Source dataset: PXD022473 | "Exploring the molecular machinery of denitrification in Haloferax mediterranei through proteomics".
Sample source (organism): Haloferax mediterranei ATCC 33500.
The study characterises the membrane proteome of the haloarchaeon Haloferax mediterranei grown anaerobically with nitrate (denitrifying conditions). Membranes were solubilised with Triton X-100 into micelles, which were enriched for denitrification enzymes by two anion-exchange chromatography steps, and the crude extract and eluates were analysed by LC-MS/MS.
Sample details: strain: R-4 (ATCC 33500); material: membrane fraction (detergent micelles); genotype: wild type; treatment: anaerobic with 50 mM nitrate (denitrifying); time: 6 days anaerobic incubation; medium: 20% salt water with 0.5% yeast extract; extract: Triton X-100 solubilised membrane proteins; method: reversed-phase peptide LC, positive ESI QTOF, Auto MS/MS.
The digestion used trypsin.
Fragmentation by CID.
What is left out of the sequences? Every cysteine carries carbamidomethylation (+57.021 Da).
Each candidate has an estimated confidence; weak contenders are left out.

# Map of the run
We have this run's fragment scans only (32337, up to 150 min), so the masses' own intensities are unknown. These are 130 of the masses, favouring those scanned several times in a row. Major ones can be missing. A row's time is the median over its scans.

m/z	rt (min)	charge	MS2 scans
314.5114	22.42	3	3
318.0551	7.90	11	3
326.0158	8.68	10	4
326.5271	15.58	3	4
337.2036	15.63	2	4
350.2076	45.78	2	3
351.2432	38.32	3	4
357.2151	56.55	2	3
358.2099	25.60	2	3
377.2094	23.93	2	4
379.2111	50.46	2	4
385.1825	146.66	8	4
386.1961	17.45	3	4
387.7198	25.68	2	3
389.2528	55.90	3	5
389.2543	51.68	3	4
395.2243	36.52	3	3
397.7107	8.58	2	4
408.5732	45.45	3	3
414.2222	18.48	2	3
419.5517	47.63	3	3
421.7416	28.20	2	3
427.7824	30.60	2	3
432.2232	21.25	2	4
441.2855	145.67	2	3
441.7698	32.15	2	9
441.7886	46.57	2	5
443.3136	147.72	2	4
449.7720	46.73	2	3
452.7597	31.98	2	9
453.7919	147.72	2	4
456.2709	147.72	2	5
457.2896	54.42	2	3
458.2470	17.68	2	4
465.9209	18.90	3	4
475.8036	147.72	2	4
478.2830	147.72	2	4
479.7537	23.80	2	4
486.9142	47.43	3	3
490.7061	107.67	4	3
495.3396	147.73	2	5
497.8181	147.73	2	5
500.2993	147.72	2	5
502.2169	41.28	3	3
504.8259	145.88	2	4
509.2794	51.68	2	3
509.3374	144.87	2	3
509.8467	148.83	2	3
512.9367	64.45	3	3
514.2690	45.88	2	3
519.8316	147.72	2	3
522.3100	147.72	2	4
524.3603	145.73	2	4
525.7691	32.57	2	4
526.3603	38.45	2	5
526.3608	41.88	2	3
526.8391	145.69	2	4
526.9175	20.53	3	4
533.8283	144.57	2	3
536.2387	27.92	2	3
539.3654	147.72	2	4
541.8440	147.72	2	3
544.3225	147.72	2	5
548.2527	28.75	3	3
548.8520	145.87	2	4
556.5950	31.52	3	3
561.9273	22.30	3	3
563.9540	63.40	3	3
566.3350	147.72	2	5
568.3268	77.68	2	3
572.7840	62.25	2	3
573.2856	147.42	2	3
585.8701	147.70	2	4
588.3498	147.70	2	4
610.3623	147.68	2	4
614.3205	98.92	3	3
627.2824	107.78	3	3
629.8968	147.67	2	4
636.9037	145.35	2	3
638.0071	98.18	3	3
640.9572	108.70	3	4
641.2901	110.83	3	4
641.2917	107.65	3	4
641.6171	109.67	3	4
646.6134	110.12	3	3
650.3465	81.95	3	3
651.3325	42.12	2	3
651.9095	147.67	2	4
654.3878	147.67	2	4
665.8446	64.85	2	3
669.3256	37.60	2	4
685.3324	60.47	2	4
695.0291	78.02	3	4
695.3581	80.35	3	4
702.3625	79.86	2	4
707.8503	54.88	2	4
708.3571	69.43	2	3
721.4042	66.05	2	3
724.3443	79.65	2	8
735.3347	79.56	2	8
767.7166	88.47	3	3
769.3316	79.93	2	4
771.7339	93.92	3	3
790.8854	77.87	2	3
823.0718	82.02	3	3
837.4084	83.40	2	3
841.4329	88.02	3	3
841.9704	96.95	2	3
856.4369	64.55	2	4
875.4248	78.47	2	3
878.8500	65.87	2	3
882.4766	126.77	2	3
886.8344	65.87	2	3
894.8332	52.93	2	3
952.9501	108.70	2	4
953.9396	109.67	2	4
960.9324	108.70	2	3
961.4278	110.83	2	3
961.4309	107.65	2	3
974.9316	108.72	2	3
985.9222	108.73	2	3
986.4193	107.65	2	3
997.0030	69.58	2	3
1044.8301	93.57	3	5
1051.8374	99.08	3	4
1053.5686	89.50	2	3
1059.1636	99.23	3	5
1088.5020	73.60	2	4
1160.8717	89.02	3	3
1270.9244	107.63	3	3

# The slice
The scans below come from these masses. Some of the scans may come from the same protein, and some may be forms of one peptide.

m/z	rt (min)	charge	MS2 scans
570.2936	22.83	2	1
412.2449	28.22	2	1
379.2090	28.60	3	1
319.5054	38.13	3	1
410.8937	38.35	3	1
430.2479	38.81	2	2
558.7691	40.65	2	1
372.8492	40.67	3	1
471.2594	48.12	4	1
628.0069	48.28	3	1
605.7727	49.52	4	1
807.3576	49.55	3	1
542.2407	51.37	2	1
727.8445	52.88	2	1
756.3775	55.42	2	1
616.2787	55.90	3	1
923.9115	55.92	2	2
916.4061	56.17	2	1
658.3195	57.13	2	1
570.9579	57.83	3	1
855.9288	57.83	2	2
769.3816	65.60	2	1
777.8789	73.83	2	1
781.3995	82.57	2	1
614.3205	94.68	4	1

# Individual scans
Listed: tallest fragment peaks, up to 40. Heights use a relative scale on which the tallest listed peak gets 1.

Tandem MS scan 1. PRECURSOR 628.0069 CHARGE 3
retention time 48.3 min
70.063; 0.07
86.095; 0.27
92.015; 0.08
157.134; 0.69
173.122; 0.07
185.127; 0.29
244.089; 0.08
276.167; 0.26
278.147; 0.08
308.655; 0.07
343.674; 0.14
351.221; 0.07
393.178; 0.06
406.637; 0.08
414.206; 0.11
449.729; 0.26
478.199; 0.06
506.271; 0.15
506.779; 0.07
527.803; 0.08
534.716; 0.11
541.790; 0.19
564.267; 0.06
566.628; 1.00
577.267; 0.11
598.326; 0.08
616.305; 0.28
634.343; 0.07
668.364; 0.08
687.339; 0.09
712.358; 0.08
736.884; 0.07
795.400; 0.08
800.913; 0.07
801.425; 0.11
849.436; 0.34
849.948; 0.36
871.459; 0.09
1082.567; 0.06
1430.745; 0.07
Sequence: AIPEHNVHLALAPQDTR (confidence 99%)
Protein: Nitrous-oxide reductase (nosZ, I3R9L6)
Annotation:
70.063; 0.07 immonium P
86.095; 0.27 immonium L/I
92.015; 0.08 ?
157.134; 0.69 a2
173.122; 0.07 ?
185.127; 0.29 b2
244.089; 0.08 ?
276.167; 0.26 y2
278.147; 0.08 ?
308.655; 0.07 y5 2+
343.674; 0.14 ?
351.221; 0.07 ?
393.178; 0.06 ?
406.637; 0.08 ?
414.206; 0.11 ?
449.729; 0.26 b8 2+
478.199; 0.06 internal PEHN
506.271; 0.15 b9 2+
506.779; 0.07 ?
527.803; 0.08 ?
534.716; 0.11 ?
541.790; 0.19 b10 2+
564.267; 0.06 ?
566.628; 1.00 y15 3+
577.267; 0.11 internal PEHNV
598.326; 0.08 b11 2+
616.305; 0.28 y5
634.343; 0.07 ?
668.364; 0.08 ?
687.339; 0.09 y6
712.358; 0.08 ?
736.884; 0.07 ?
795.400; 0.08 b15-NH3 2+
800.913; 0.07 y14 2+
801.425; 0.11 ?
849.436; 0.34 y15 2+
849.948; 0.36 ?
871.459; 0.09 y8
1082.567; 0.06 b10
1430.745; 0.07 ?

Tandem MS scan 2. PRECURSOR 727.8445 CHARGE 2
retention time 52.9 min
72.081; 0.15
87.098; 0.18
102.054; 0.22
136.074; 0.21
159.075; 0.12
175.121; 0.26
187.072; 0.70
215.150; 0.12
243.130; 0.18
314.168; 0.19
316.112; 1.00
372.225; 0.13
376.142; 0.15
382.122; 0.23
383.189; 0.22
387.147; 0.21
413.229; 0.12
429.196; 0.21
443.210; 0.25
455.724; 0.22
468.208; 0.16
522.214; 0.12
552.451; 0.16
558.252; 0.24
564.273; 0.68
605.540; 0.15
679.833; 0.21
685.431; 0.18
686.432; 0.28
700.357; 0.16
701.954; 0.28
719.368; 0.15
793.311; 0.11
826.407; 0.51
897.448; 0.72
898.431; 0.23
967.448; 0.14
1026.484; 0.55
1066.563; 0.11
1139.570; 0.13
Sequence: GEEIEAVYPYER (confidence 99%)
Protein: Uncharacterized protein (HFX_0932, I3R341)
Annotation:
72.081; 0.15 immonium V
87.098; 0.18 ?
102.054; 0.22 immonium E
136.074; 0.21 immonium Y
159.075; 0.12 a2
175.121; 0.26 y1
187.072; 0.70 b2
215.150; 0.12 ?
243.130; 0.18 ?
314.168; 0.19 internal IEA
316.112; 1.00 b3
372.225; 0.13 ?
376.142; 0.15 ?
382.122; 0.23 ?
383.189; 0.22 ?
387.147; 0.21 ?
413.229; 0.12 ?
429.196; 0.21 b4
443.210; 0.25 internal EIEA
455.724; 0.22 ?
468.208; 0.16 ?
522.214; 0.12 ?
552.451; 0.16 ?
558.252; 0.24 ?
564.273; 0.68 y4
605.540; 0.15 ?
679.833; 0.21 ?
685.431; 0.18 ?
686.432; 0.28 ?
700.357; 0.16 ?
701.954; 0.28 ?
719.368; 0.15 ?
793.311; 0.11 ?
826.407; 0.51 y6
897.448; 0.72 y7
898.431; 0.23 ?
967.448; 0.14 ?
1026.484; 0.55 y8
1066.563; 0.11 ?
1139.570; 0.13 y9

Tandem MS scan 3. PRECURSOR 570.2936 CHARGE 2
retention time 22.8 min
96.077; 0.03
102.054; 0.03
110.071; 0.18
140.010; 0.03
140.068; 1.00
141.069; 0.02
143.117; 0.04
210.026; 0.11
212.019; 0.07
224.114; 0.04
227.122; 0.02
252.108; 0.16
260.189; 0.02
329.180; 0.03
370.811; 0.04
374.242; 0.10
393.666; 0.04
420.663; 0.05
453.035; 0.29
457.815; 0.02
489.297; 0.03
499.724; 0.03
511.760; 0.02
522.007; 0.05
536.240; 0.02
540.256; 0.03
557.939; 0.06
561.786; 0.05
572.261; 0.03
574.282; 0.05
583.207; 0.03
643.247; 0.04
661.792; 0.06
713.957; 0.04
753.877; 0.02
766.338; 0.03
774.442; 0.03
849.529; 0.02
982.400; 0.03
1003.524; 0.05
Sequence: HNNALTDGGLK (confidence 90%)
Protein: Uncharacterized protein (HFX_0892, I3R303)
Annotation:
96.077; 0.03 ?
102.054; 0.03 ?
110.071; 0.18 immonium H
140.010; 0.03 ?
140.068; 1.00 ?
141.069; 0.02 ?
143.117; 0.04 ?
210.026; 0.11 ?
212.019; 0.07 ?
224.114; 0.04 a2
227.122; 0.02 ?
252.108; 0.16 b2
260.189; 0.02 ?
329.180; 0.03 ?
370.811; 0.04 ?
374.242; 0.10 y4
393.666; 0.04 ?
420.663; 0.05 ?
453.035; 0.29 ?
457.815; 0.02 ?
489.297; 0.03 ?
499.724; 0.03 ?
511.760; 0.02 ?
522.007; 0.05 ?
536.240; 0.02 ?
540.256; 0.03 ?
557.939; 0.06 ?
561.786; 0.05 p-NH3 2+
572.261; 0.03 ?
574.282; 0.05 ?
583.207; 0.03 ?
643.247; 0.04 ?
661.792; 0.06 ?
713.957; 0.04 ?
753.877; 0.02 ?
766.338; 0.03 b7
774.442; 0.03 y8
849.529; 0.02 ?
982.400; 0.03 ?
1003.524; 0.05 ?

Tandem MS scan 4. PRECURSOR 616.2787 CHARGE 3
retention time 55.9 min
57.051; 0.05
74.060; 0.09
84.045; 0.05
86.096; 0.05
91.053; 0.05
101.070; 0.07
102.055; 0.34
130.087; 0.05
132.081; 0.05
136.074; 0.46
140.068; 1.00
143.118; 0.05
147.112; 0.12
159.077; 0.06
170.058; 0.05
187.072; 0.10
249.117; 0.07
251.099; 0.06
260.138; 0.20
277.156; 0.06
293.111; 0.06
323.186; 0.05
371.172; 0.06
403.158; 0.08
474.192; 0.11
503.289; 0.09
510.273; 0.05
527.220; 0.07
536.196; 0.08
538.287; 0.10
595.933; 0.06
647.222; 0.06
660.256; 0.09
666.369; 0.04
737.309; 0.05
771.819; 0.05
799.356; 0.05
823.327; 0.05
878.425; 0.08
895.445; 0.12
Sequence: TWDAADYEGEK(carb)EYVK (confidence 90%)
Protein: Nitrous-oxide reductase (nosZ, I3R9L6)
Annotation:
57.051; 0.05 ?
74.060; 0.09 y1 2+
84.045; 0.05 immonium E-H2O
86.096; 0.05 ?
91.053; 0.05 ?
101.070; 0.07 ?
102.055; 0.34 immonium E
130.087; 0.05 y1-NH3
132.081; 0.05 ?
136.074; 0.46 immonium Y
140.068; 1.00 ?
143.118; 0.05 ?
147.112; 0.12 y1
159.077; 0.06 ?
170.058; 0.05 ?
187.072; 0.10 ?
249.117; 0.07 ?
251.099; 0.06 ?
260.138; 0.20 a2
277.156; 0.06 ?
293.111; 0.06 ?
323.186; 0.05 ?
371.172; 0.06 ?
403.158; 0.08 b3
474.192; 0.11 b4
503.289; 0.09 ?
510.273; 0.05 ?
527.220; 0.07 b5-H2O
536.196; 0.08 ?
538.287; 0.10 y4
595.933; 0.06 ?
647.222; 0.06 ?
660.256; 0.09 b6
666.369; 0.04 ?
737.309; 0.05 ?
771.819; 0.05 y13-NH3 2+
799.356; 0.05 ?
823.327; 0.05 b7
878.425; 0.08 y7-NH3
895.445; 0.12 y7

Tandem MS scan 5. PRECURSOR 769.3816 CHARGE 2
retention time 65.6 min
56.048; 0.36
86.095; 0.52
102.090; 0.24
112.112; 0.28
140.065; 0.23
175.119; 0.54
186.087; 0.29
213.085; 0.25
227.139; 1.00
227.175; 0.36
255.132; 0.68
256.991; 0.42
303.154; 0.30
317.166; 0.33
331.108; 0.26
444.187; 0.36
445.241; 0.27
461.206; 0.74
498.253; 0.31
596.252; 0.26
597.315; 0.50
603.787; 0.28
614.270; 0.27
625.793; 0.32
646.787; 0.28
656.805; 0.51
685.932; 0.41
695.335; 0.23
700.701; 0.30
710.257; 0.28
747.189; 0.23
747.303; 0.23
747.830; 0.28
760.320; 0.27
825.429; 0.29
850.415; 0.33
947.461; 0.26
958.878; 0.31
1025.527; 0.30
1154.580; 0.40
Sequence: (+26)-IDEETVEVYTSVK (confidence 35%); or none of these (confidence 65%)
Protein: Nitrous-oxide reductase (nosZ, I3R9L6), if the peptide is right
Annotation:
56.048; 0.36 ?
86.095; 0.52 immonium L/I
102.090; 0.24 ?
112.112; 0.28 a1
140.065; 0.23 ?
175.119; 0.54 ?
186.087; 0.29 ?
213.085; 0.25 ?
227.139; 1.00 a2
227.175; 0.36 ?
255.132; 0.68 b2
256.991; 0.42 ?
303.154; 0.30 ?
317.166; 0.33 ?
331.108; 0.26 ?
444.187; 0.36 ?
445.241; 0.27 ?
461.206; 0.74 ?
498.253; 0.31 ?
596.252; 0.26 b5-H2O
597.315; 0.50 y5
603.787; 0.28 ?
614.270; 0.27 b5
625.793; 0.32 ?
646.787; 0.28 ?
656.805; 0.51 ?
685.932; 0.41 ?
695.335; 0.23 b6-H2O
700.701; 0.30 ?
710.257; 0.28 ?
747.189; 0.23 ?
747.303; 0.23 ?
747.830; 0.28 ?
760.320; 0.27 ?
825.429; 0.29 y7
850.415; 0.33 ?
947.461; 0.26 ?
958.878; 0.31 ?
1025.527; 0.30 y9
1154.580; 0.40 y10

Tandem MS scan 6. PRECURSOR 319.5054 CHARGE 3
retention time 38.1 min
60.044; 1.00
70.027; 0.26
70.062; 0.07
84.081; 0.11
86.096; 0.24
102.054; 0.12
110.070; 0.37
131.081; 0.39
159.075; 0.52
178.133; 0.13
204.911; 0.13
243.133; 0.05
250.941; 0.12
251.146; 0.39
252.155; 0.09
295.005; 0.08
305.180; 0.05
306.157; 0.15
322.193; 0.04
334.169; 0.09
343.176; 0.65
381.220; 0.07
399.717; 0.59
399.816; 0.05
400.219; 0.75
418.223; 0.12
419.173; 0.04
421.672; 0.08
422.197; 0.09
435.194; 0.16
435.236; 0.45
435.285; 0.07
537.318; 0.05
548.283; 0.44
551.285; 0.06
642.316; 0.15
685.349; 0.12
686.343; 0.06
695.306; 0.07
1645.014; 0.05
Sequence: SALHLEMR (confidence 99%)
Protein: Nitrous-oxide reductase (nosZ, I3R9L6)
Annotation:
60.044; 1.00 a1
70.027; 0.26 ?
70.062; 0.07 ?
84.081; 0.11 ?
86.096; 0.24 immonium L/I
102.054; 0.12 immonium E
110.070; 0.37 immonium H
131.081; 0.39 a2
159.075; 0.52 b2
178.133; 0.13 ?
204.911; 0.13 ?
243.133; 0.05 internal LE
250.941; 0.12 ?
251.146; 0.39 ?
252.155; 0.09 ?
295.005; 0.08 ?
305.180; 0.05 ?
306.157; 0.15 y2
322.193; 0.04 ?
334.169; 0.09 y5-H2O 2+
343.176; 0.65 y5 2+
381.220; 0.07 ?
399.717; 0.59 y6 2+
399.816; 0.05 ?
400.219; 0.75 ?
418.223; 0.12 ?
419.173; 0.04 ?
421.672; 0.08 ?
422.197; 0.09 ?
435.194; 0.16 y3
435.236; 0.45 y7 2+
435.285; 0.07 ?
537.318; 0.05 ?
548.283; 0.44 y4
551.285; 0.06 ?
642.316; 0.15 ?
685.349; 0.12 y5
686.343; 0.06 ?
695.306; 0.07 ?
1645.014; 0.05 ?

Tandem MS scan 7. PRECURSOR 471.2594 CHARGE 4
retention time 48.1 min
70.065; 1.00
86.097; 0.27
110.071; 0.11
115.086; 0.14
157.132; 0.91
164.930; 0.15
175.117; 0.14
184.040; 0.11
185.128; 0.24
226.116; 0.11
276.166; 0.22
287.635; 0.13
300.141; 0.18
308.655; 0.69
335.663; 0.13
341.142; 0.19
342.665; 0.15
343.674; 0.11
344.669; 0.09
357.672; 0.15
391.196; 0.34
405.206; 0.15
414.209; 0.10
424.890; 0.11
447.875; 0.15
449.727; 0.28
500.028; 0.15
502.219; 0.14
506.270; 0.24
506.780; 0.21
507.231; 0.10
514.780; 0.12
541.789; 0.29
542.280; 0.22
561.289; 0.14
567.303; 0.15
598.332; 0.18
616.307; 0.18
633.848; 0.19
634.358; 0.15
Same neutral mass as scan 1, in a different charge state and at about the same time. The peaks in common include scan 1's b2, b8 2+, b9 2+, b10 2+, b11 2+, y2, y5 and y5 2+.
Sequence: AIPEHNVHLALAPQDTR (confidence 90%)
Protein: Nitrous-oxide reductase (nosZ, I3R9L6)
Annotation:
70.065; 1.00 immonium P
86.097; 0.27 immonium L/I
110.071; 0.11 immonium H
115.086; 0.14 ?
157.132; 0.91 a2
164.930; 0.15 ?
175.117; 0.14 y1
184.040; 0.11 ?
185.128; 0.24 b2
226.116; 0.11 ?
276.166; 0.22 y2
287.635; 0.13 ?
300.141; 0.18 y5-NH3 2+
308.655; 0.69 y5 2+
335.663; 0.13 y6-NH3 2+
341.142; 0.19 internal PQD
342.665; 0.15 ?
343.674; 0.11 ?
344.669; 0.09 ?
357.672; 0.15 ?
391.196; 0.34 y3
405.206; 0.15 ?
414.209; 0.10 ?
424.890; 0.11 ?
447.875; 0.15 ?
449.727; 0.28 b8 2+
500.028; 0.15 ?
502.219; 0.14 y4-NH3
506.270; 0.24 b9 2+
506.780; 0.21 ?
507.231; 0.10 ?
514.780; 0.12 ?
541.789; 0.29 b10 2+
542.280; 0.22 ?
561.289; 0.14 ?
567.303; 0.15 ?
598.332; 0.18 b11 2+
616.307; 0.18 y5
633.848; 0.19 b12 2+
634.358; 0.15 ?

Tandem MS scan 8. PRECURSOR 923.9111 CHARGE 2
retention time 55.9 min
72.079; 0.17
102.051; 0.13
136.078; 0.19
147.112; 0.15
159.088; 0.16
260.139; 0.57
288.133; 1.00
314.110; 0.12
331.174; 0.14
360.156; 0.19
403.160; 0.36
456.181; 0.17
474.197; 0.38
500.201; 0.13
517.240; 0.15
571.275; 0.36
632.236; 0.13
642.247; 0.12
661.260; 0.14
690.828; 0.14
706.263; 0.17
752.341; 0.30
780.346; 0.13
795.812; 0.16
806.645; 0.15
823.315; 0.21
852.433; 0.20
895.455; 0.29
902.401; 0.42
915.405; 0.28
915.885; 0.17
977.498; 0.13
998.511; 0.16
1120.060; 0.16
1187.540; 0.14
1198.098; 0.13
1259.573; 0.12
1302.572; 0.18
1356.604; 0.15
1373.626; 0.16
The same neutral mass as scan 4, in a different charge state and at about the same time. The peaks in common include that scan's b3, b4, b7, y1 and y7.
Sequence: TWDAADYEGEK(carb)EYVK (confidence 60%); or TWDAADYEGEKEYVK(carb) (confidence 10%); or none of these (confidence 30%)
Protein: Nitrous-oxide reductase (nosZ, I3R9L6), if the peptide is right
Annotation for the leading candidate:
72.079; 0.17 immonium V
102.051; 0.13 ?
136.078; 0.19 immonium Y
147.112; 0.15 y1
159.088; 0.16 ?
260.139; 0.57 a2
288.133; 1.00 b2
314.110; 0.12 ?
331.174; 0.14 ?
360.156; 0.19 ?
403.160; 0.36 b3
456.181; 0.17 b4-H2O
474.197; 0.38 b4
500.201; 0.13 ?
517.240; 0.15 ?
571.275; 0.36 ?
632.236; 0.13 ?
642.247; 0.12 b6-H2O
661.260; 0.14 ?
690.828; 0.14 ?
706.263; 0.17 ?
752.341; 0.30 ?
780.346; 0.13 y13 2+
795.812; 0.16 ?
806.645; 0.15 ?
823.315; 0.21 b7
852.433; 0.20 ?
895.455; 0.29 y7
902.401; 0.42 ?
915.405; 0.28 p-NH3 2+
915.885; 0.17 ?
977.498; 0.13 ?
998.511; 0.16 ?
1120.060; 0.16 ?
1187.540; 0.14 y9
1198.098; 0.13 ?
1259.573; 0.12 ?
1302.572; 0.18 y10
1356.604; 0.15 y11-NH3
1373.626; 0.16 y11

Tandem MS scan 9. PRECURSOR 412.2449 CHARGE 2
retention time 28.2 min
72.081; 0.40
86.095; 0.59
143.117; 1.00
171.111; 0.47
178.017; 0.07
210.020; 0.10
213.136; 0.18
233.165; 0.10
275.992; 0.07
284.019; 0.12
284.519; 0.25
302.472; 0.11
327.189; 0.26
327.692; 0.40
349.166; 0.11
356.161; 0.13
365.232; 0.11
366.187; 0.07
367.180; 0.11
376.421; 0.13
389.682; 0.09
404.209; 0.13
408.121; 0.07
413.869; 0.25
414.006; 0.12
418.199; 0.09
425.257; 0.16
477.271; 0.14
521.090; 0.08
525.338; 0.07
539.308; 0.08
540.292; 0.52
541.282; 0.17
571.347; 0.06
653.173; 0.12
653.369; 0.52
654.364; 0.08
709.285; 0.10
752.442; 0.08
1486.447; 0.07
Sequence: AVIDHLR (confidence 99%)
Protein: ArsR family transcriptional regulator (HFX_2527, I3R7J9)
Annotation:
72.081; 0.40 immonium V
86.095; 0.59 immonium L/I
143.117; 1.00 a2
171.111; 0.47 b2
178.017; 0.07 ?
210.020; 0.10 ?
213.136; 0.18 ?
233.165; 0.10 ?
275.992; 0.07 ?
284.019; 0.12 ?
284.519; 0.25 ?
302.472; 0.11 ?
327.189; 0.26 y5 2+
327.692; 0.40 ?
349.166; 0.11 ?
356.161; 0.13 ?
365.232; 0.11 ?
366.187; 0.07 ?
367.180; 0.11 ?
376.421; 0.13 ?
389.682; 0.09 ?
404.209; 0.13 ?
408.121; 0.07 ?
413.869; 0.25 ?
414.006; 0.12 ?
418.199; 0.09 ?
425.257; 0.16 y3
477.271; 0.14 ?
521.090; 0.08 ?
525.338; 0.07 ?
539.308; 0.08 ?
540.292; 0.52 y4
541.282; 0.17 ?
571.347; 0.06 ?
653.173; 0.12 ?
653.369; 0.52 y5
654.364; 0.08 ?
709.285; 0.10 ?
752.442; 0.08 y6
1486.447; 0.07 ?

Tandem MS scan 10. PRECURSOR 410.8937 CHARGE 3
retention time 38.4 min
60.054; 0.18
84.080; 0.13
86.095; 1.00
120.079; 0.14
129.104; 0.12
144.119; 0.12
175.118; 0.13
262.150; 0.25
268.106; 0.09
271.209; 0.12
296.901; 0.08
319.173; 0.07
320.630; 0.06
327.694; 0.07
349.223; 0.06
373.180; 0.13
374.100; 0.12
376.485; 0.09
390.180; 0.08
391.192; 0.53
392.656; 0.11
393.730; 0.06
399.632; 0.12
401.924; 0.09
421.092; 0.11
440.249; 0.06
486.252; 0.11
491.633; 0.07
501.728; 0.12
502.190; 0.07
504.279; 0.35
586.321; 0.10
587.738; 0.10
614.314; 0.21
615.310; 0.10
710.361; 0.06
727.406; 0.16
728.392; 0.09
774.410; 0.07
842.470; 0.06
Sequence: KLEDAGLIESR (confidence 99%)
Protein: ArsR family transcriptional regulator (HFX_2527, I3R7J9)
Annotation:
60.054; 0.18 ?
84.080; 0.13 immonium K-NH3
86.095; 1.00 immonium L/I
120.079; 0.14 ?
129.104; 0.12 ?
144.119; 0.12 ?
175.118; 0.13 y1
262.150; 0.25 y2
268.106; 0.09 ?
271.209; 0.12 ?
296.901; 0.08 ?
319.173; 0.07 ?
320.630; 0.06 ?
327.694; 0.07 ?
349.223; 0.06 ?
373.180; 0.13 y3-H2O
374.100; 0.12 ?
376.485; 0.09 ?
390.180; 0.08 ?
391.192; 0.53 y3
392.656; 0.11 ?
393.730; 0.06 ?
399.632; 0.12 ?
401.924; 0.09 ?
421.092; 0.11 ?
440.249; 0.06 ?
486.252; 0.11 b4
491.633; 0.07 ?
501.728; 0.12 ?
502.190; 0.07 ?
504.279; 0.35 y4
586.321; 0.10 a6
587.738; 0.10 ?
614.314; 0.21 b6
615.310; 0.10 ?
710.361; 0.06 b7-NH3
727.406; 0.16 b7
728.392; 0.09 y7-NH3
774.410; 0.07 ?
842.470; 0.06 ?

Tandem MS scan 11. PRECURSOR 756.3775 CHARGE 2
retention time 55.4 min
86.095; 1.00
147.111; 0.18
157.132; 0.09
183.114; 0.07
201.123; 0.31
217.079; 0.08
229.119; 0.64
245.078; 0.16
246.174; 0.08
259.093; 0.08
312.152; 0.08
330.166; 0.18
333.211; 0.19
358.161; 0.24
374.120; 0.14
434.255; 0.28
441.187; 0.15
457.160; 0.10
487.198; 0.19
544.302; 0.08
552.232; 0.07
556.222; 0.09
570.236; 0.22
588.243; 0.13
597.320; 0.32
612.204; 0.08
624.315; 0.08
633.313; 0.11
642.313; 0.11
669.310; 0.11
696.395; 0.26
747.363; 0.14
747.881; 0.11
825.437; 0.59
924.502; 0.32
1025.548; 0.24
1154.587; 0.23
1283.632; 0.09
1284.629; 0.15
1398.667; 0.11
Sequence: IDEETVEVYTSVK (confidence 99%)
Protein: Nitrous-oxide reductase (nosZ, I3R9L6)
Annotation:
86.095; 1.00 immonium L/I
147.111; 0.18 y1
157.132; 0.09 ?
183.114; 0.07 ?
201.123; 0.31 a2
217.079; 0.08 internal DE-CO
229.119; 0.64 b2
245.078; 0.16 internal DE
246.174; 0.08 ?
259.093; 0.08 internal EE
312.152; 0.08 ?
330.166; 0.18 a3
333.211; 0.19 y3
358.161; 0.24 b3
374.120; 0.14 internal DEE
434.255; 0.28 y4
441.187; 0.15 ?
457.160; 0.10 ?
487.198; 0.19 b4
544.302; 0.08 ?
552.232; 0.07 ?
556.222; 0.09 ?
570.236; 0.22 b5-H2O
588.243; 0.13 b5
597.320; 0.32 y5
612.204; 0.08 ?
624.315; 0.08 ?
633.313; 0.11 y11-H2O 2+
642.313; 0.11 y11 2+
669.310; 0.11 b6-H2O
696.395; 0.26 y6
747.363; 0.14 p-H2O 2+
747.881; 0.11 ?
825.437; 0.59 y7
924.502; 0.32 y8
1025.548; 0.24 y9
1154.587; 0.23 y10
1283.632; 0.09 y11
1284.629; 0.15 ?
1398.667; 0.11 y12

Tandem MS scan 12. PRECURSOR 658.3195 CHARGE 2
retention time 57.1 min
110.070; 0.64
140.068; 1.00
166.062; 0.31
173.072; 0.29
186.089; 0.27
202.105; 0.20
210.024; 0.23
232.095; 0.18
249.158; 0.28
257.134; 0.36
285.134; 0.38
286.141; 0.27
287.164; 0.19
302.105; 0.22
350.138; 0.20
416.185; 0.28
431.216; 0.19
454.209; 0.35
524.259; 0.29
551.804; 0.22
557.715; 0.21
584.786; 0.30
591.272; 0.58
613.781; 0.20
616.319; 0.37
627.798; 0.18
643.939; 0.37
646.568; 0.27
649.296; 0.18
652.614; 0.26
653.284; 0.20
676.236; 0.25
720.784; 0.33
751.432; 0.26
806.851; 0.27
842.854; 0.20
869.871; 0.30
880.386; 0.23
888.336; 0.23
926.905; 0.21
Sequence: unassigned

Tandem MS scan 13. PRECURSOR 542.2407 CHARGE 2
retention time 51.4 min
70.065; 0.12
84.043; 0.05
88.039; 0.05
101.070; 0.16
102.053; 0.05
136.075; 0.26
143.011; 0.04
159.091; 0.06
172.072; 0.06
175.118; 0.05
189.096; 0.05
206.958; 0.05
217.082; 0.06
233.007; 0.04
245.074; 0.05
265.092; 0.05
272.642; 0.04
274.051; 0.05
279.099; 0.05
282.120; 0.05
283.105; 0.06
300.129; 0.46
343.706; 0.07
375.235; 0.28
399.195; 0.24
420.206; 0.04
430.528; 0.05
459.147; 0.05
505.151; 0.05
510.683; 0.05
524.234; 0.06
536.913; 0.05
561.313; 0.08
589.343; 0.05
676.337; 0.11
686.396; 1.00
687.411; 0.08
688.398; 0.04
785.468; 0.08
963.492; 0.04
Sequence: EDYDWSIR (confidence 99%)
Protein: Uncharacterized protein (HFX_0892, I3R303)
Annotation:
70.065; 0.12 ?
84.043; 0.05 immonium E-H2O
88.039; 0.05 immonium D
101.070; 0.16 ?
102.053; 0.05 a1
136.075; 0.26 immonium Y
143.011; 0.04 ?
159.091; 0.06 immonium W
172.072; 0.06 ?
175.118; 0.05 y1
189.096; 0.05 ?
206.958; 0.05 ?
217.082; 0.06 a2
233.007; 0.04 ?
245.074; 0.05 b2
265.092; 0.05 ?
272.642; 0.04 y4-NH3 2+
274.051; 0.05 ?
279.099; 0.05 ?
282.120; 0.05 ?
283.105; 0.06 ?
300.129; 0.46 ?
343.706; 0.07 ?
375.235; 0.28 y3
399.195; 0.24 ?
420.206; 0.04 y6 2+
430.528; 0.05 ?
459.147; 0.05 ?
505.151; 0.05 b4-H2O
510.683; 0.05 ?
524.234; 0.06 ?
536.913; 0.05 ?
561.313; 0.08 y4
589.343; 0.05 ?
676.337; 0.11 y5
686.396; 1.00 ?
687.411; 0.08 ?
688.398; 0.04 ?
785.468; 0.08 ?
963.492; 0.04 ?

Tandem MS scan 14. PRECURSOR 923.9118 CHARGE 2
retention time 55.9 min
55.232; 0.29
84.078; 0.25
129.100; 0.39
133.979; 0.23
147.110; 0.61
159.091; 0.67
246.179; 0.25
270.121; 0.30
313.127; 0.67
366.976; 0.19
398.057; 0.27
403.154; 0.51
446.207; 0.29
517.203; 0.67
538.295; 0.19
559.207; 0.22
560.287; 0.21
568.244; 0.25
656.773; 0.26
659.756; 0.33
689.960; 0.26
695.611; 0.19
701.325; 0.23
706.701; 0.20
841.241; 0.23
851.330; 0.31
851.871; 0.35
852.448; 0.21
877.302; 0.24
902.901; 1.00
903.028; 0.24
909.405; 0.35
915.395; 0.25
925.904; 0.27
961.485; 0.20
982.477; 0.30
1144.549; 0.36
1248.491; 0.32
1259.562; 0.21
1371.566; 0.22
Sequence: (carb)-TWDAADYEGEKEYVK (confidence 90%)
Protein: Nitrous-oxide reductase (nosZ, I3R9L6)
Annotation:
55.232; 0.29 ?
84.078; 0.25 ?
129.100; 0.39 y1-H2O
133.979; 0.23 ?
147.110; 0.61 y1
159.091; 0.67 immonium W
246.179; 0.25 y2
270.121; 0.30 ?
313.127; 0.67 b2-H2O
366.976; 0.19 ?
398.057; 0.27 ?
403.154; 0.51 ?
446.207; 0.29 ?
517.203; 0.67 b4
538.295; 0.19 y4
559.207; 0.22 ?
560.287; 0.21 ?
568.244; 0.25 ?
656.773; 0.26 ?
659.756; 0.33 ?
689.960; 0.26 ?
695.611; 0.19 ?
701.325; 0.23 y12 2+
706.701; 0.20 ?
841.241; 0.23 ?
851.330; 0.31 ?
851.871; 0.35 y14 2+
852.448; 0.21 y7
877.302; 0.24 ?
902.901; 1.00 ?
903.028; 0.24 ?
909.405; 0.35 ?
915.395; 0.25 p-NH3 2+
925.904; 0.27 ?
961.485; 0.20 ?
982.477; 0.30 ?
1144.549; 0.36 y9
1248.491; 0.32 ?
1259.562; 0.21 y10
1371.566; 0.22 ?

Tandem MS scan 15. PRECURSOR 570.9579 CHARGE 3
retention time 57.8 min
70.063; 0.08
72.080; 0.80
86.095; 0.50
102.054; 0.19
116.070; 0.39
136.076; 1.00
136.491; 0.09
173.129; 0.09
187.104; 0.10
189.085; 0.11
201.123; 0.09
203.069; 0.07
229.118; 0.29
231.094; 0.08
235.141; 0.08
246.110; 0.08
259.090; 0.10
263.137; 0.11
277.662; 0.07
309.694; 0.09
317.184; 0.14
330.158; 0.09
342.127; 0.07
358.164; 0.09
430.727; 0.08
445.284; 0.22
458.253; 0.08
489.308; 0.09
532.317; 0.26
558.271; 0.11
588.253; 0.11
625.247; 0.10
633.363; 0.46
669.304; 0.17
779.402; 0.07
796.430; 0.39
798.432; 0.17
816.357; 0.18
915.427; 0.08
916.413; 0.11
Relative to scan 11, the neutral mass is about 199.11 Da heavier. Recurring here: that scan's b2, b3 and b5. Shifted by that mass: that scan's y3 to 532.317 (y4 here), y4 to 633.363 (y5 here), y5 to 796.430 (y6 here).
Sequence: IDEETVEVYTSVK(carb)R (confidence 90%)
Protein: Nitrous-oxide reductase (nosZ, I3R9L6)
Annotation:
70.063; 0.08 ?
72.080; 0.80 immonium V
86.095; 0.50 immonium L/I
102.054; 0.19 immonium E
116.070; 0.39 ?
136.076; 1.00 immonium Y
136.491; 0.09 ?
173.129; 0.09 ?
187.104; 0.10 ?
189.085; 0.11 internal TS
201.123; 0.09 a2
203.069; 0.07 ?
229.118; 0.29 b2
231.094; 0.08 ?
235.141; 0.08 internal VY-CO
246.110; 0.08 ?
259.090; 0.10 internal EE
263.137; 0.11 internal VY
277.662; 0.07 ?
309.694; 0.09 ?
317.184; 0.14 y5 2+
330.158; 0.09 ?
342.127; 0.07 ?
358.164; 0.09 b3
430.727; 0.08 ?
445.284; 0.22 y3
458.253; 0.08 ?
489.308; 0.09 ?
532.317; 0.26 y4
558.271; 0.11 ?
588.253; 0.11 b5
625.247; 0.10 ?
633.363; 0.46 y5
669.304; 0.17 b6-H2O
779.402; 0.07 y6-NH3
796.430; 0.39 y6
798.432; 0.17 ?
816.357; 0.18 b7
915.427; 0.08 b8
916.413; 0.11 ?

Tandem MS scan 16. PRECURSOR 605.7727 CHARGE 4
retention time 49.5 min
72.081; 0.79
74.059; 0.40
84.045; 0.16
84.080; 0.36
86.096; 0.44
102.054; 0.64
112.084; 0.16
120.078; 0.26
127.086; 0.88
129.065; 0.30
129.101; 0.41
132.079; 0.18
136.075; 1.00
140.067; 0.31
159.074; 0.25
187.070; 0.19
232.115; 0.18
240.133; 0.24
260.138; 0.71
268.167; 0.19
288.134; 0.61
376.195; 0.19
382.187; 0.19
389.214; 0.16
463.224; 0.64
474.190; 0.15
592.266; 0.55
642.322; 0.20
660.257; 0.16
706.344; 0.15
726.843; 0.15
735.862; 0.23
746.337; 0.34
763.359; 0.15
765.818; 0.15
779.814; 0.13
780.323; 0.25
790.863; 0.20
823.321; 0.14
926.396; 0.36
Compared with scan 4, the neutral mass is about 573.25 Da heavier. The peaks in common include that scan's b4, b6 and b7.
Sequence: TWDAADYEGEKEYVK(carb)ESNSR (confidence 90%)
Protein: Nitrous-oxide reductase (nosZ, I3R9L6)
Annotation:
72.081; 0.79 immonium V
74.059; 0.40 a1
84.045; 0.16 immonium E-H2O
84.080; 0.36 immonium K-NH3
86.096; 0.44 ?
102.054; 0.64 immonium E
112.084; 0.16 ?
120.078; 0.26 ?
127.086; 0.88 ?
129.065; 0.30 ?
129.101; 0.41 ?
132.079; 0.18 ?
136.075; 1.00 immonium Y
140.067; 0.31 ?
159.074; 0.25 internal DA-CO
187.070; 0.19 internal DA
232.115; 0.18 y4 2+
240.133; 0.24 ?
260.138; 0.71 a2
268.167; 0.19 ?
288.134; 0.61 b2
376.195; 0.19 y3
382.187; 0.19 y6 2+
389.214; 0.16 ?
463.224; 0.64 y4
474.190; 0.15 b4
592.266; 0.55 y5
642.322; 0.20 ?
660.257; 0.16 b6
706.344; 0.15 y11 2+
726.843; 0.15 ?
735.862; 0.23 ?
746.337; 0.34 y6-NH3
763.359; 0.15 y6
765.818; 0.15 ?
779.814; 0.13 b13 2+
780.323; 0.25 b13 2+ M+1
790.863; 0.20 y13-NH3 2+
823.321; 0.14 b7
926.396; 0.36 ?

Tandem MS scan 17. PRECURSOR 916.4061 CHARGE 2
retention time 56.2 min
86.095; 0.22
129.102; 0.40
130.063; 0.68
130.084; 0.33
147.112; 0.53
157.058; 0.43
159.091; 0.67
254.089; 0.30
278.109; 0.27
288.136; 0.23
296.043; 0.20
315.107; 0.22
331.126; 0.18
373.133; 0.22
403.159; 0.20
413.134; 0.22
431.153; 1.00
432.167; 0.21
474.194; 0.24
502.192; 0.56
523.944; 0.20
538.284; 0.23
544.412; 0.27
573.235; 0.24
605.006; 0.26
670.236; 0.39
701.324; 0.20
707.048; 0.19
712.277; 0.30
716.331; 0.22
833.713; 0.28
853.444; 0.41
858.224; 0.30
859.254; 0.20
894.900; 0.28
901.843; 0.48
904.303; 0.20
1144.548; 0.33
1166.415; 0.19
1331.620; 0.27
Relative to scan 14, the neutral mass is about 15.01 Da lighter. The peaks in common include scan 14's y1, y4, y9 and y12 2+. Moved by the same mass: that scan's b4 to 502.192.
Sequence: (fo)-TWDAADYEGEKEYVK (confidence 85%); or none of these (confidence 15%)
Protein: Nitrous-oxide reductase (nosZ, I3R9L6)
Annotation:
86.095; 0.22 ?
129.102; 0.40 y1-H2O
130.063; 0.68 ?
130.084; 0.33 y1-NH3
147.112; 0.53 y1
157.058; 0.43 ?
159.091; 0.67 immonium W
254.089; 0.30 ?
278.109; 0.27 ?
288.136; 0.23 a2
296.043; 0.20 ?
315.107; 0.22 ?
331.126; 0.18 ?
373.133; 0.22 internal DAAD
403.159; 0.20 a3
413.134; 0.22 ?
431.153; 1.00 b3
432.167; 0.21 ?
474.194; 0.24 a4
502.192; 0.56 b4
523.944; 0.20 ?
538.284; 0.23 y4
544.412; 0.27 ?
573.235; 0.24 b5
605.006; 0.26 ?
670.236; 0.39 b6-H2O
701.324; 0.20 y12 2+
707.048; 0.19 ?
712.277; 0.30 b12 2+
716.331; 0.22 ?
833.713; 0.28 ?
853.444; 0.41 ?
858.224; 0.30 ?
859.254; 0.20 ?
894.900; 0.28 ?
901.843; 0.48 ?
904.303; 0.20 ?
1144.548; 0.33 y9
1166.415; 0.19 b10
1331.620; 0.27 ?

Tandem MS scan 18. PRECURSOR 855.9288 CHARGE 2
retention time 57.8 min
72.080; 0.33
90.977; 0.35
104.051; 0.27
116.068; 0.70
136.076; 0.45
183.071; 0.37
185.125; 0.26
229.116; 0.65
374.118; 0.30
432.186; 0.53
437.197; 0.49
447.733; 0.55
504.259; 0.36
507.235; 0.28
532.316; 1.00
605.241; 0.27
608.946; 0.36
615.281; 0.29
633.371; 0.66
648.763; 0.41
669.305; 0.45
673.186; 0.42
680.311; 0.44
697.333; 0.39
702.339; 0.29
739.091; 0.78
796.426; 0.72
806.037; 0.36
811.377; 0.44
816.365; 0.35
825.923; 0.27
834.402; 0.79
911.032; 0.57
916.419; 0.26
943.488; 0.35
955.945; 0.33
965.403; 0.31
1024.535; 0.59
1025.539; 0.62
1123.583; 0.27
Sequence: IDEETVEVYTSVK(carb)R (confidence 40%); or none of these (confidence 60%)
Protein: Nitrous-oxide reductase (nosZ, I3R9L6), if the peptide is right
Annotation:
72.080; 0.33 immonium V
90.977; 0.35 ?
104.051; 0.27 ?
116.068; 0.70 ?
136.076; 0.45 immonium Y
183.071; 0.37 ?
185.125; 0.26 ?
229.116; 0.65 b2
374.118; 0.30 internal DEE
432.186; 0.53 ?
437.197; 0.49 ?
447.733; 0.55 ?
504.259; 0.36 y8-NH3 2+
507.235; 0.28 ?
532.316; 1.00 y4
605.241; 0.27 ?
608.946; 0.36 ?
615.281; 0.29 ?
633.371; 0.66 y5
648.763; 0.41 ?
669.305; 0.45 b6-H2O
673.186; 0.42 ?
680.311; 0.44 ?
697.333; 0.39 ?
702.339; 0.29 ?
739.091; 0.78 ?
796.426; 0.72 y6
806.037; 0.36 ?
811.377; 0.44 ?
816.365; 0.35 b7
825.923; 0.27 ?
834.402; 0.79 ?
911.032; 0.57 ?
916.419; 0.26 ?
943.488; 0.35 ?
955.945; 0.33 ?
965.403; 0.31 ?
1024.535; 0.59 y8
1025.539; 0.62 y8 M+1
1123.583; 0.27 ?

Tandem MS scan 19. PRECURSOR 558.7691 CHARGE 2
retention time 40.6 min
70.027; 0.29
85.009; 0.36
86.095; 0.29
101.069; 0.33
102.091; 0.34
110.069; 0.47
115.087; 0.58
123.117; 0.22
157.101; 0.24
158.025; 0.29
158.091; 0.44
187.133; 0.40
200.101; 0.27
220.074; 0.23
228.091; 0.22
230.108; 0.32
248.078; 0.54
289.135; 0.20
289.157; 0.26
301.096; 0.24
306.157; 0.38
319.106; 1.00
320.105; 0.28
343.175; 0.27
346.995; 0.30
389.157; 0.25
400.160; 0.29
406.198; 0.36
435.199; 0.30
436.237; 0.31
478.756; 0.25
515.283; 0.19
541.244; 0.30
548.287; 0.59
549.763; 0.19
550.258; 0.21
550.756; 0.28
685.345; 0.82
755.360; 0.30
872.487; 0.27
Against scan 6, the neutral mass is about 160.03 Da heavier. The peaks in common include scan 6's y2, y3, y4, y5 and y5 2+. Moved by the same mass: scan 6's b2 to 319.106 (b3 here).
Sequence: CSALHLEMR (confidence 99%)
Protein: Nitrous-oxide reductase (nosZ, I3R9L6)
Annotation:
70.027; 0.29 ?
85.009; 0.36 ?
86.095; 0.29 immonium L/I
101.069; 0.33 ?
102.091; 0.34 ?
110.069; 0.47 immonium H
115.087; 0.58 ?
123.117; 0.22 ?
157.101; 0.24 ?
158.025; 0.29 ?
158.091; 0.44 y1-NH3
187.133; 0.40 ?
200.101; 0.27 ?
220.074; 0.23 a2
228.091; 0.22 ?
230.108; 0.32 ?
248.078; 0.54 ?
289.135; 0.20 y2-NH3
289.157; 0.26 ?
301.096; 0.24 b3-H2O
306.157; 0.38 y2
319.106; 1.00 b3
320.105; 0.28 ?
343.175; 0.27 y5 2+
346.995; 0.30 ?
389.157; 0.25 ?
400.160; 0.29 ?
406.198; 0.36 b7 2+
435.199; 0.30 y3
436.237; 0.31 ?
478.756; 0.25 y8 2+
515.283; 0.19 ?
541.244; 0.30 ?
548.287; 0.59 y4
549.763; 0.19 p-H2O 2+
550.258; 0.21 p-NH3 2+
550.756; 0.28 p-NH3 2+ M+1
685.345; 0.82 y5
755.360; 0.30 ?
872.487; 0.27 ?

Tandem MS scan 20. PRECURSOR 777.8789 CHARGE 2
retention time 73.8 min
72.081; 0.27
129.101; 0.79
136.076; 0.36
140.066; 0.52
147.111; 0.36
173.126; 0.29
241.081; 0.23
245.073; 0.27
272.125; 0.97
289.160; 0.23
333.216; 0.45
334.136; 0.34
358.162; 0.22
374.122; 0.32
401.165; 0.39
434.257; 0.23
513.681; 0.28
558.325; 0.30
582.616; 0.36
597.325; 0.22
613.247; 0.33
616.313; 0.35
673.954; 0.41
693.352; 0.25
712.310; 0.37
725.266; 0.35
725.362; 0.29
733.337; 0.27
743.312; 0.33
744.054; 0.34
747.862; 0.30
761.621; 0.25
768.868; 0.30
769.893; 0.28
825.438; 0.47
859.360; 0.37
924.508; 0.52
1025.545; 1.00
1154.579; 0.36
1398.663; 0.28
Compared with scan 11, this peptide measures about 43.00 Da heavier. Shared peaks include that scan's y3, y4, y5, y7, y8, y9, y10 and y12. Moved by the same mass: that scan's b2 to 272.125, b3 to 401.165.
Sequence: (carb)-IDEETVEVYTSVK (confidence 85%); or none of these (confidence 15%)
Protein: Nitrous-oxide reductase (nosZ, I3R9L6)
Annotation:
72.081; 0.27 immonium V
129.101; 0.79 a1
136.076; 0.36 immonium Y
140.066; 0.52 ?
147.111; 0.36 y1
173.126; 0.29 ?
241.081; 0.23 ?
245.073; 0.27 ?
272.125; 0.97 b2
289.160; 0.23 ?
333.216; 0.45 y3
334.136; 0.34 ?
358.162; 0.22 ?
374.122; 0.32 ?
401.165; 0.39 b3
434.257; 0.23 y4
513.681; 0.28 ?
558.325; 0.30 ?
582.616; 0.36 ?
597.325; 0.22 y5
613.247; 0.33 b5-H2O
616.313; 0.35 ?
673.954; 0.41 ?
693.352; 0.25 ?
712.310; 0.37 b6-H2O
725.266; 0.35 ?
725.362; 0.29 ?
733.337; 0.27 ?
743.312; 0.33 ?
744.054; 0.34 ?
747.862; 0.30 ?
761.621; 0.25 ?
768.868; 0.30 p-H2O 2+
769.893; 0.28 ?
825.438; 0.47 y7
859.360; 0.37 b7
924.508; 0.52 y8
1025.545; 1.00 y9
1154.579; 0.36 y10
1398.663; 0.28 y12

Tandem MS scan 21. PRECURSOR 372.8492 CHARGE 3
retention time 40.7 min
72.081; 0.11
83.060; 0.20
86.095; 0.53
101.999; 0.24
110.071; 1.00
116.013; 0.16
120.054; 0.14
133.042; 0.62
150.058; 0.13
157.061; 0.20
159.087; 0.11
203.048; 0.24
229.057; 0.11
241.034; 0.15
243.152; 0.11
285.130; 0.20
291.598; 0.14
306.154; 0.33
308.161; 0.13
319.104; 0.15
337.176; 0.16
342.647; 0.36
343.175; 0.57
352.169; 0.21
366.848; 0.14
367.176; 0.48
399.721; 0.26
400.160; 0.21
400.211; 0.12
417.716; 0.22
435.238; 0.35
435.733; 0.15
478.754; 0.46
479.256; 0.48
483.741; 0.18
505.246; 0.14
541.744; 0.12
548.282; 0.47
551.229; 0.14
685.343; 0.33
Same neutral mass as scan 19, in a different charge state and at about the same time. Shared peaks include that scan's b3, y2, y4, y5, y5 2+ and y8 2+.
Sequence: CSALHLEMR (confidence 98%)
Protein: Nitrous-oxide reductase (nosZ, I3R9L6)
Annotation:
72.081; 0.11 ?
83.060; 0.20 ?
86.095; 0.53 immonium L/I
101.999; 0.24 ?
110.071; 1.00 immonium H
116.013; 0.16 ?
120.054; 0.14 ?
133.042; 0.62 a1
150.058; 0.13 ?
157.061; 0.20 ?
159.087; 0.11 ?
203.048; 0.24 ?
229.057; 0.11 ?
241.034; 0.15 ?
243.152; 0.11 ?
285.130; 0.20 b5 2+
291.598; 0.14 ?
306.154; 0.33 y2
308.161; 0.13 ?
319.104; 0.15 b3
337.176; 0.16 ?
342.647; 0.36 ?
343.175; 0.57 y5 2+
352.169; 0.21 ?
366.848; 0.14 p-H2O 3+
367.176; 0.48 p-NH3 3+
399.721; 0.26 y6 2+
400.160; 0.21 ?
400.211; 0.12 ?
417.716; 0.22 ?
435.238; 0.35 y7 2+
435.733; 0.15 ?
478.754; 0.46 y8 2+
479.256; 0.48 y8 2+ M+1
483.741; 0.18 ?
505.246; 0.14 ?
541.744; 0.12 ?
548.282; 0.47 y4
551.229; 0.14 b5-H2O
685.343; 0.33 y5

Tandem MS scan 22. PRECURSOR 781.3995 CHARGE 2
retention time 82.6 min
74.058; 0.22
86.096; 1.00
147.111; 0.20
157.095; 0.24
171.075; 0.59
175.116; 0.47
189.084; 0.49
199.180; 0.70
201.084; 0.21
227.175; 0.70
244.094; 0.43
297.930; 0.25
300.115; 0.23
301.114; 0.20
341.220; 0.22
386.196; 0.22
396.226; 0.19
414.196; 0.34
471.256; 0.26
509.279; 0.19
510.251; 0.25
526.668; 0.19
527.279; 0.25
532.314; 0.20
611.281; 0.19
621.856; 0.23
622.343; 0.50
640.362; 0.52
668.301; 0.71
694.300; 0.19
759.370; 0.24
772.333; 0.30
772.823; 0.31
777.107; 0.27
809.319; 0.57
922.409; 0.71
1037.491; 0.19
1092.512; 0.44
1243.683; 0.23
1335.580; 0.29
Sequence: LINEGLLDDMCIR (confidence 90%)
Protein: Uncharacterized protein (HFX_0932, I3R341)
Annotation:
74.058; 0.22 ?
86.096; 1.00 immonium L/I
147.111; 0.20 ?
157.095; 0.24 ?
171.075; 0.59 ?
175.116; 0.47 y1
189.084; 0.49 ?
199.180; 0.70 a2
201.084; 0.21 ?
227.175; 0.70 b2
244.094; 0.43 internal NE
297.930; 0.25 ?
300.115; 0.23 ?
301.114; 0.20 internal NEG
341.220; 0.22 b3
386.196; 0.22 ?
396.226; 0.19 ?
414.196; 0.34 internal INEG
471.256; 0.26 ?
509.279; 0.19 ?
510.251; 0.25 b5-NH3
526.668; 0.19 ?
527.279; 0.25 b5
532.314; 0.20 ?
611.281; 0.19 y10 2+
621.856; 0.23 ?
622.343; 0.50 b6-H2O
640.362; 0.52 b6
668.301; 0.71 y11 2+
694.300; 0.19 y5
759.370; 0.24 ?
772.333; 0.30 ?
772.823; 0.31 ?
777.107; 0.27 ?
809.319; 0.57 y6
922.409; 0.71 y7
1037.491; 0.19 ?
1092.512; 0.44 y9
1243.683; 0.23 ?
1335.580; 0.29 y11

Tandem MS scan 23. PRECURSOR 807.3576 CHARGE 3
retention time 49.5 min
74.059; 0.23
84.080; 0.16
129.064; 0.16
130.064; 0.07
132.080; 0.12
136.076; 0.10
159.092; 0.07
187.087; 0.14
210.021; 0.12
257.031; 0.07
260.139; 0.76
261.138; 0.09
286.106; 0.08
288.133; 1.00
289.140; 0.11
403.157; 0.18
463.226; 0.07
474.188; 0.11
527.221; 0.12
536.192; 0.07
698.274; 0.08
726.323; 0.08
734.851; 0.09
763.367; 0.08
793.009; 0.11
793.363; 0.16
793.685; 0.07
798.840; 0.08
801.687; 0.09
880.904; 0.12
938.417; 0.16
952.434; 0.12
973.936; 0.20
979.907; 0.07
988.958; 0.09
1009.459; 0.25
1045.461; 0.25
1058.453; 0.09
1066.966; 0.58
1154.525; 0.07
Sequence: TWDAADYEGEKEYVK(carb)ESNSR (confidence 30%); or none of these (confidence 70%)
Protein: Nitrous-oxide reductase (nosZ, I3R9L6), if the peptide is right
Annotation:
74.059; 0.23 a1
84.080; 0.16 immonium K-NH3
129.064; 0.16 ?
130.064; 0.07 ?
132.080; 0.12 ?
136.076; 0.10 immonium Y
159.092; 0.07 immonium W
187.087; 0.14 ?
210.021; 0.12 ?
257.031; 0.07 ?
260.139; 0.76 a2
261.138; 0.09 ?
286.106; 0.08 ?
288.133; 1.00 b2
289.140; 0.11 ?
403.157; 0.18 b3
463.226; 0.07 y4
474.188; 0.11 ?
527.221; 0.12 b5-H2O
536.192; 0.07 ?
698.274; 0.08 ?
726.323; 0.08 ?
734.851; 0.09 y12 2+
763.367; 0.08 y6
793.009; 0.11 ?
793.363; 0.16 ?
793.685; 0.07 ?
798.840; 0.08 ?
801.687; 0.09 p-NH3 3+
880.904; 0.12 y14 2+
938.417; 0.16 y15 2+
952.434; 0.12 ?
973.936; 0.20 y16 2+
979.907; 0.07 ?
988.958; 0.09 ?
1009.459; 0.25 y17 2+
1045.461; 0.25 ?
1058.453; 0.09 y18-NH3 2+
1066.966; 0.58 y18 2+
1154.525; 0.07 ?

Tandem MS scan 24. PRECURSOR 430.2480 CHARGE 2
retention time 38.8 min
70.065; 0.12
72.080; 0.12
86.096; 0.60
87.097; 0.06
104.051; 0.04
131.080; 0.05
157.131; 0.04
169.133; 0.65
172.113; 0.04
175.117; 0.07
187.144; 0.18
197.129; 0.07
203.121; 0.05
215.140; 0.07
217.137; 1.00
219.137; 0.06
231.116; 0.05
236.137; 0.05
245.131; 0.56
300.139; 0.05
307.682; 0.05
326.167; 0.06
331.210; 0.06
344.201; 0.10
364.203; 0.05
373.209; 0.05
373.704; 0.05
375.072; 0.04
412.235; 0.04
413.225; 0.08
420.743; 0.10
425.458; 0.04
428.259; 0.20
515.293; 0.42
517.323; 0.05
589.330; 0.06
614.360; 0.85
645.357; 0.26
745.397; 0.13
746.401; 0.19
Sequence: LMVSPVGR picked at isotope +1 (confidence 90%); or LTEILDR (confidence 10%)
Protein: Abhydrolase domain-containing 18 (HFX_1776, I3R5H1)
Annotation for the leading candidate:
70.065; 0.12 immonium P
72.080; 0.12 immonium V
86.096; 0.60 immonium L/I
87.097; 0.06 ?
104.051; 0.04 immonium M
131.080; 0.05 ?
157.131; 0.04 ?
169.133; 0.65 internal PV-CO
172.113; 0.04 ?
175.117; 0.07 y1
187.144; 0.18 ?
197.129; 0.07 internal PV
203.121; 0.05 internal MV-CO
215.140; 0.07 ?
217.137; 1.00 a2
219.137; 0.06 ?
231.116; 0.05 internal MV
236.137; 0.05 ?
245.131; 0.56 b2
300.139; 0.05 ?
307.682; 0.05 y6 2+
326.167; 0.06 ?
331.210; 0.06 y3
344.201; 0.10 b3
364.203; 0.05 y7-H2O 2+
373.209; 0.05 y7 2+
373.704; 0.05 ?
375.072; 0.04 ?
412.235; 0.04 ?
413.225; 0.08 b4-H2O
420.743; 0.10 p-H2O 2+
425.458; 0.04 ?
428.259; 0.20 y4
515.293; 0.42 y5
517.323; 0.05 ?
589.330; 0.06 ?
614.360; 0.85 y6
645.357; 0.26 ?
745.397; 0.13 y7
746.401; 0.19 y7 M+1

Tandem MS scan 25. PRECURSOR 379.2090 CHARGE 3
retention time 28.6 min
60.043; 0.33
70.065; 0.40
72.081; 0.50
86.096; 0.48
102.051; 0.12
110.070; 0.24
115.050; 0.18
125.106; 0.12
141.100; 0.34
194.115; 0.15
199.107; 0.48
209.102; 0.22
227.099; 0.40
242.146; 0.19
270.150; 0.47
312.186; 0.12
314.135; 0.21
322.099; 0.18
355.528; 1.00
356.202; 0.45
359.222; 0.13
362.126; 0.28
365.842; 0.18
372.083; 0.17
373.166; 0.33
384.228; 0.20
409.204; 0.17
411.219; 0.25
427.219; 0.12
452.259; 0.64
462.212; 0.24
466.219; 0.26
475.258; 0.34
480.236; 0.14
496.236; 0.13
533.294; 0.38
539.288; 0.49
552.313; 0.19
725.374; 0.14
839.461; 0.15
Sequence: APELSVSPHAK (confidence 90%)
Protein: Uncharacterized protein (HFX_0892, I3R303)
Annotation:
60.043; 0.33 immonium S
70.065; 0.40 immonium P
72.081; 0.50 immonium V
86.096; 0.48 immonium L/I
102.051; 0.12 ?
110.070; 0.24 immonium H
115.050; 0.18 ?
125.106; 0.12 ?
141.100; 0.34 a2
194.115; 0.15 ?
199.107; 0.48 ?
209.102; 0.22 ?
227.099; 0.40 ?
242.146; 0.19 ?
270.150; 0.47 y5 2+
312.186; 0.12 ?
314.135; 0.21 ?
322.099; 0.18 ?
355.528; 1.00 y10 3+
356.202; 0.45 ?
359.222; 0.13 ?
362.126; 0.28 ?
365.842; 0.18 ?
372.083; 0.17 ?
373.166; 0.33 ?
384.228; 0.20 ?
409.204; 0.17 ?
411.219; 0.25 b4
427.219; 0.12 internal PELS
452.259; 0.64 y4
462.212; 0.24 ?
466.219; 0.26 ?
475.258; 0.34 y9-H2O 2+
480.236; 0.14 b5-H2O
496.236; 0.13 ?
533.294; 0.38 ?
539.288; 0.49 y5
552.313; 0.19 ?
725.374; 0.14 ?
839.461; 0.15 ?

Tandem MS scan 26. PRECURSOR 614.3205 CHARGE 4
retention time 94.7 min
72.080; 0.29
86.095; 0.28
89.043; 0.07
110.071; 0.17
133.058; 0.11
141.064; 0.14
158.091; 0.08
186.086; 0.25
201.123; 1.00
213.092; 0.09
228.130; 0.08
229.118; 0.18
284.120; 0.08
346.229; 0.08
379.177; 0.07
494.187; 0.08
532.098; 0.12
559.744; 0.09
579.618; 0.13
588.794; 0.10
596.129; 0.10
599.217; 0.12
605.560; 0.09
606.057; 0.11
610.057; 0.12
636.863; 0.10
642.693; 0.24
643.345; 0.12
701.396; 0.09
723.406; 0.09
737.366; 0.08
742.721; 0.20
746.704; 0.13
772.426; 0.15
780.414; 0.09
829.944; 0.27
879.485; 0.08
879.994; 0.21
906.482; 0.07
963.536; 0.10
Sequence: DLNADPAVVDTALHHLAEGGLVAR (confidence 90%)
Protein: ArsR family transcriptional regulator (HFX_2527, I3R7J9)
Annotation:
72.080; 0.29 immonium V
86.095; 0.28 immonium L/I
89.043; 0.07 ?
110.071; 0.17 immonium H
133.058; 0.11 ?
141.064; 0.14 ?
158.091; 0.08 y1-NH3
186.086; 0.25 internal NA
201.123; 1.00 a2
213.092; 0.09 ?
228.130; 0.08 ?
229.118; 0.18 b2
284.120; 0.08 ?
346.229; 0.08 ?
379.177; 0.07 ?
494.187; 0.08 ?
532.098; 0.12 ?
559.744; 0.09 ?
579.618; 0.13 ?
588.794; 0.10 ?
596.129; 0.10 ?
599.217; 0.12 ?
605.560; 0.09 ?
606.057; 0.11 ?
610.057; 0.12 p-NH3 4+
636.863; 0.10 y12 2+
642.693; 0.24 y19 3+
643.345; 0.12 ?
701.396; 0.09 y7
723.406; 0.09 ?
737.366; 0.08 ?
742.721; 0.20 y22 3+
746.704; 0.13 ?
772.426; 0.15 y8
780.414; 0.09 y15 2+
829.944; 0.27 y16 2+
879.485; 0.08 y17 2+
879.994; 0.21 ?
906.482; 0.07 y18-NH3 2+
963.536; 0.10 y19 2+

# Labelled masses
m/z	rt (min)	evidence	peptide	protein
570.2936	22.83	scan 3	HNNALTDGGLK	Uncharacterized protein (I3R303)
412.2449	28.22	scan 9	AVIDHLR	ArsR family transcriptional regulator (I3R7J9)
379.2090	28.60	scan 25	APELSVSPHAK	Uncharacterized protein (I3R303)
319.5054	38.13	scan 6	SALHLEMR	nosZ
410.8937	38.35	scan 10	KLEDAGLIESR	ArsR family transcriptional regulator (I3R7J9)
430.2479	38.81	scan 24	LMVSPVGR picked at isotope +1	Abhydrolase domain-containing 18 (I3R5H1)
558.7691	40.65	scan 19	CSALHLEMR	nosZ
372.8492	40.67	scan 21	CSALHLEMR	nosZ
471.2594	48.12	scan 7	AIPEHNVHLALAPQDTR	nosZ
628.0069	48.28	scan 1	AIPEHNVHLALAPQDTR	nosZ
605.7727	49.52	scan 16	TWDAADYEGEKEYVK(carb)ESNSR	nosZ
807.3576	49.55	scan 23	TWDAADYEGEKEYVK(carb)ESNSR (only a guess)	nosZ, if the peptide is right
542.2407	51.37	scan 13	EDYDWSIR	Uncharacterized protein (I3R303)
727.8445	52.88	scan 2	GEEIEAVYPYER	Uncharacterized protein (I3R341)
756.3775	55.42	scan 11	IDEETVEVYTSVK	nosZ
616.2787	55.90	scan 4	TWDAADYEGEK(carb)EYVK	nosZ
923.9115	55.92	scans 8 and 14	(carb)-TWDAADYEGEKEYVK	nosZ
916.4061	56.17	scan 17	(fo)-TWDAADYEGEKEYVK	nosZ
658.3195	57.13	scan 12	not assigned	-
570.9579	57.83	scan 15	IDEETVEVYTSVK(carb)R	nosZ
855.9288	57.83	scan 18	IDEETVEVYTSVK(carb)R (only a guess)	nosZ, if the peptide is right
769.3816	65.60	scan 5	(+26)-IDEETVEVYTSVK (only a guess)	nosZ, if the peptide is right
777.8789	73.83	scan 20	(carb)-IDEETVEVYTSVK	nosZ
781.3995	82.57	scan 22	LINEGLLDDMCIR	Uncharacterized protein (I3R341)
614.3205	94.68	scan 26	DLNADPAVVDTALHHLAEGGLVAR	ArsR family transcriptional regulator (I3R7J9)

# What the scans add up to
- Scans 1, 4, 6, 7, 11, 14, 15, 16, 17, 19, 20 and 21: 7 peptides of Nitrous-oxide reductase (nosZ, I3R9L6). These scans cover residues 547-566, 570-583, 617-633 and 653-661 of its 670 residues. Scans 5, 8, 18 and 23 may belong here too.
- Scans 2 and 22: 2 peptides of Uncharacterized protein (HFX_0932, I3R341). These scans cover residues 34-46 and 118-129 of its 156 residues.
- Scans 3, 13 and 25: 3 peptides of Uncharacterized protein (HFX_0892, I3R303). These scans cover residues 166-184 and 236-246 of its 279 residues.
- Scans 9, 10 and 26: 3 peptides of ArsR family transcriptional regulator (HFX_2527, I3R7J9). These scans cover residues 42-59 and 186-209 of its 217 residues.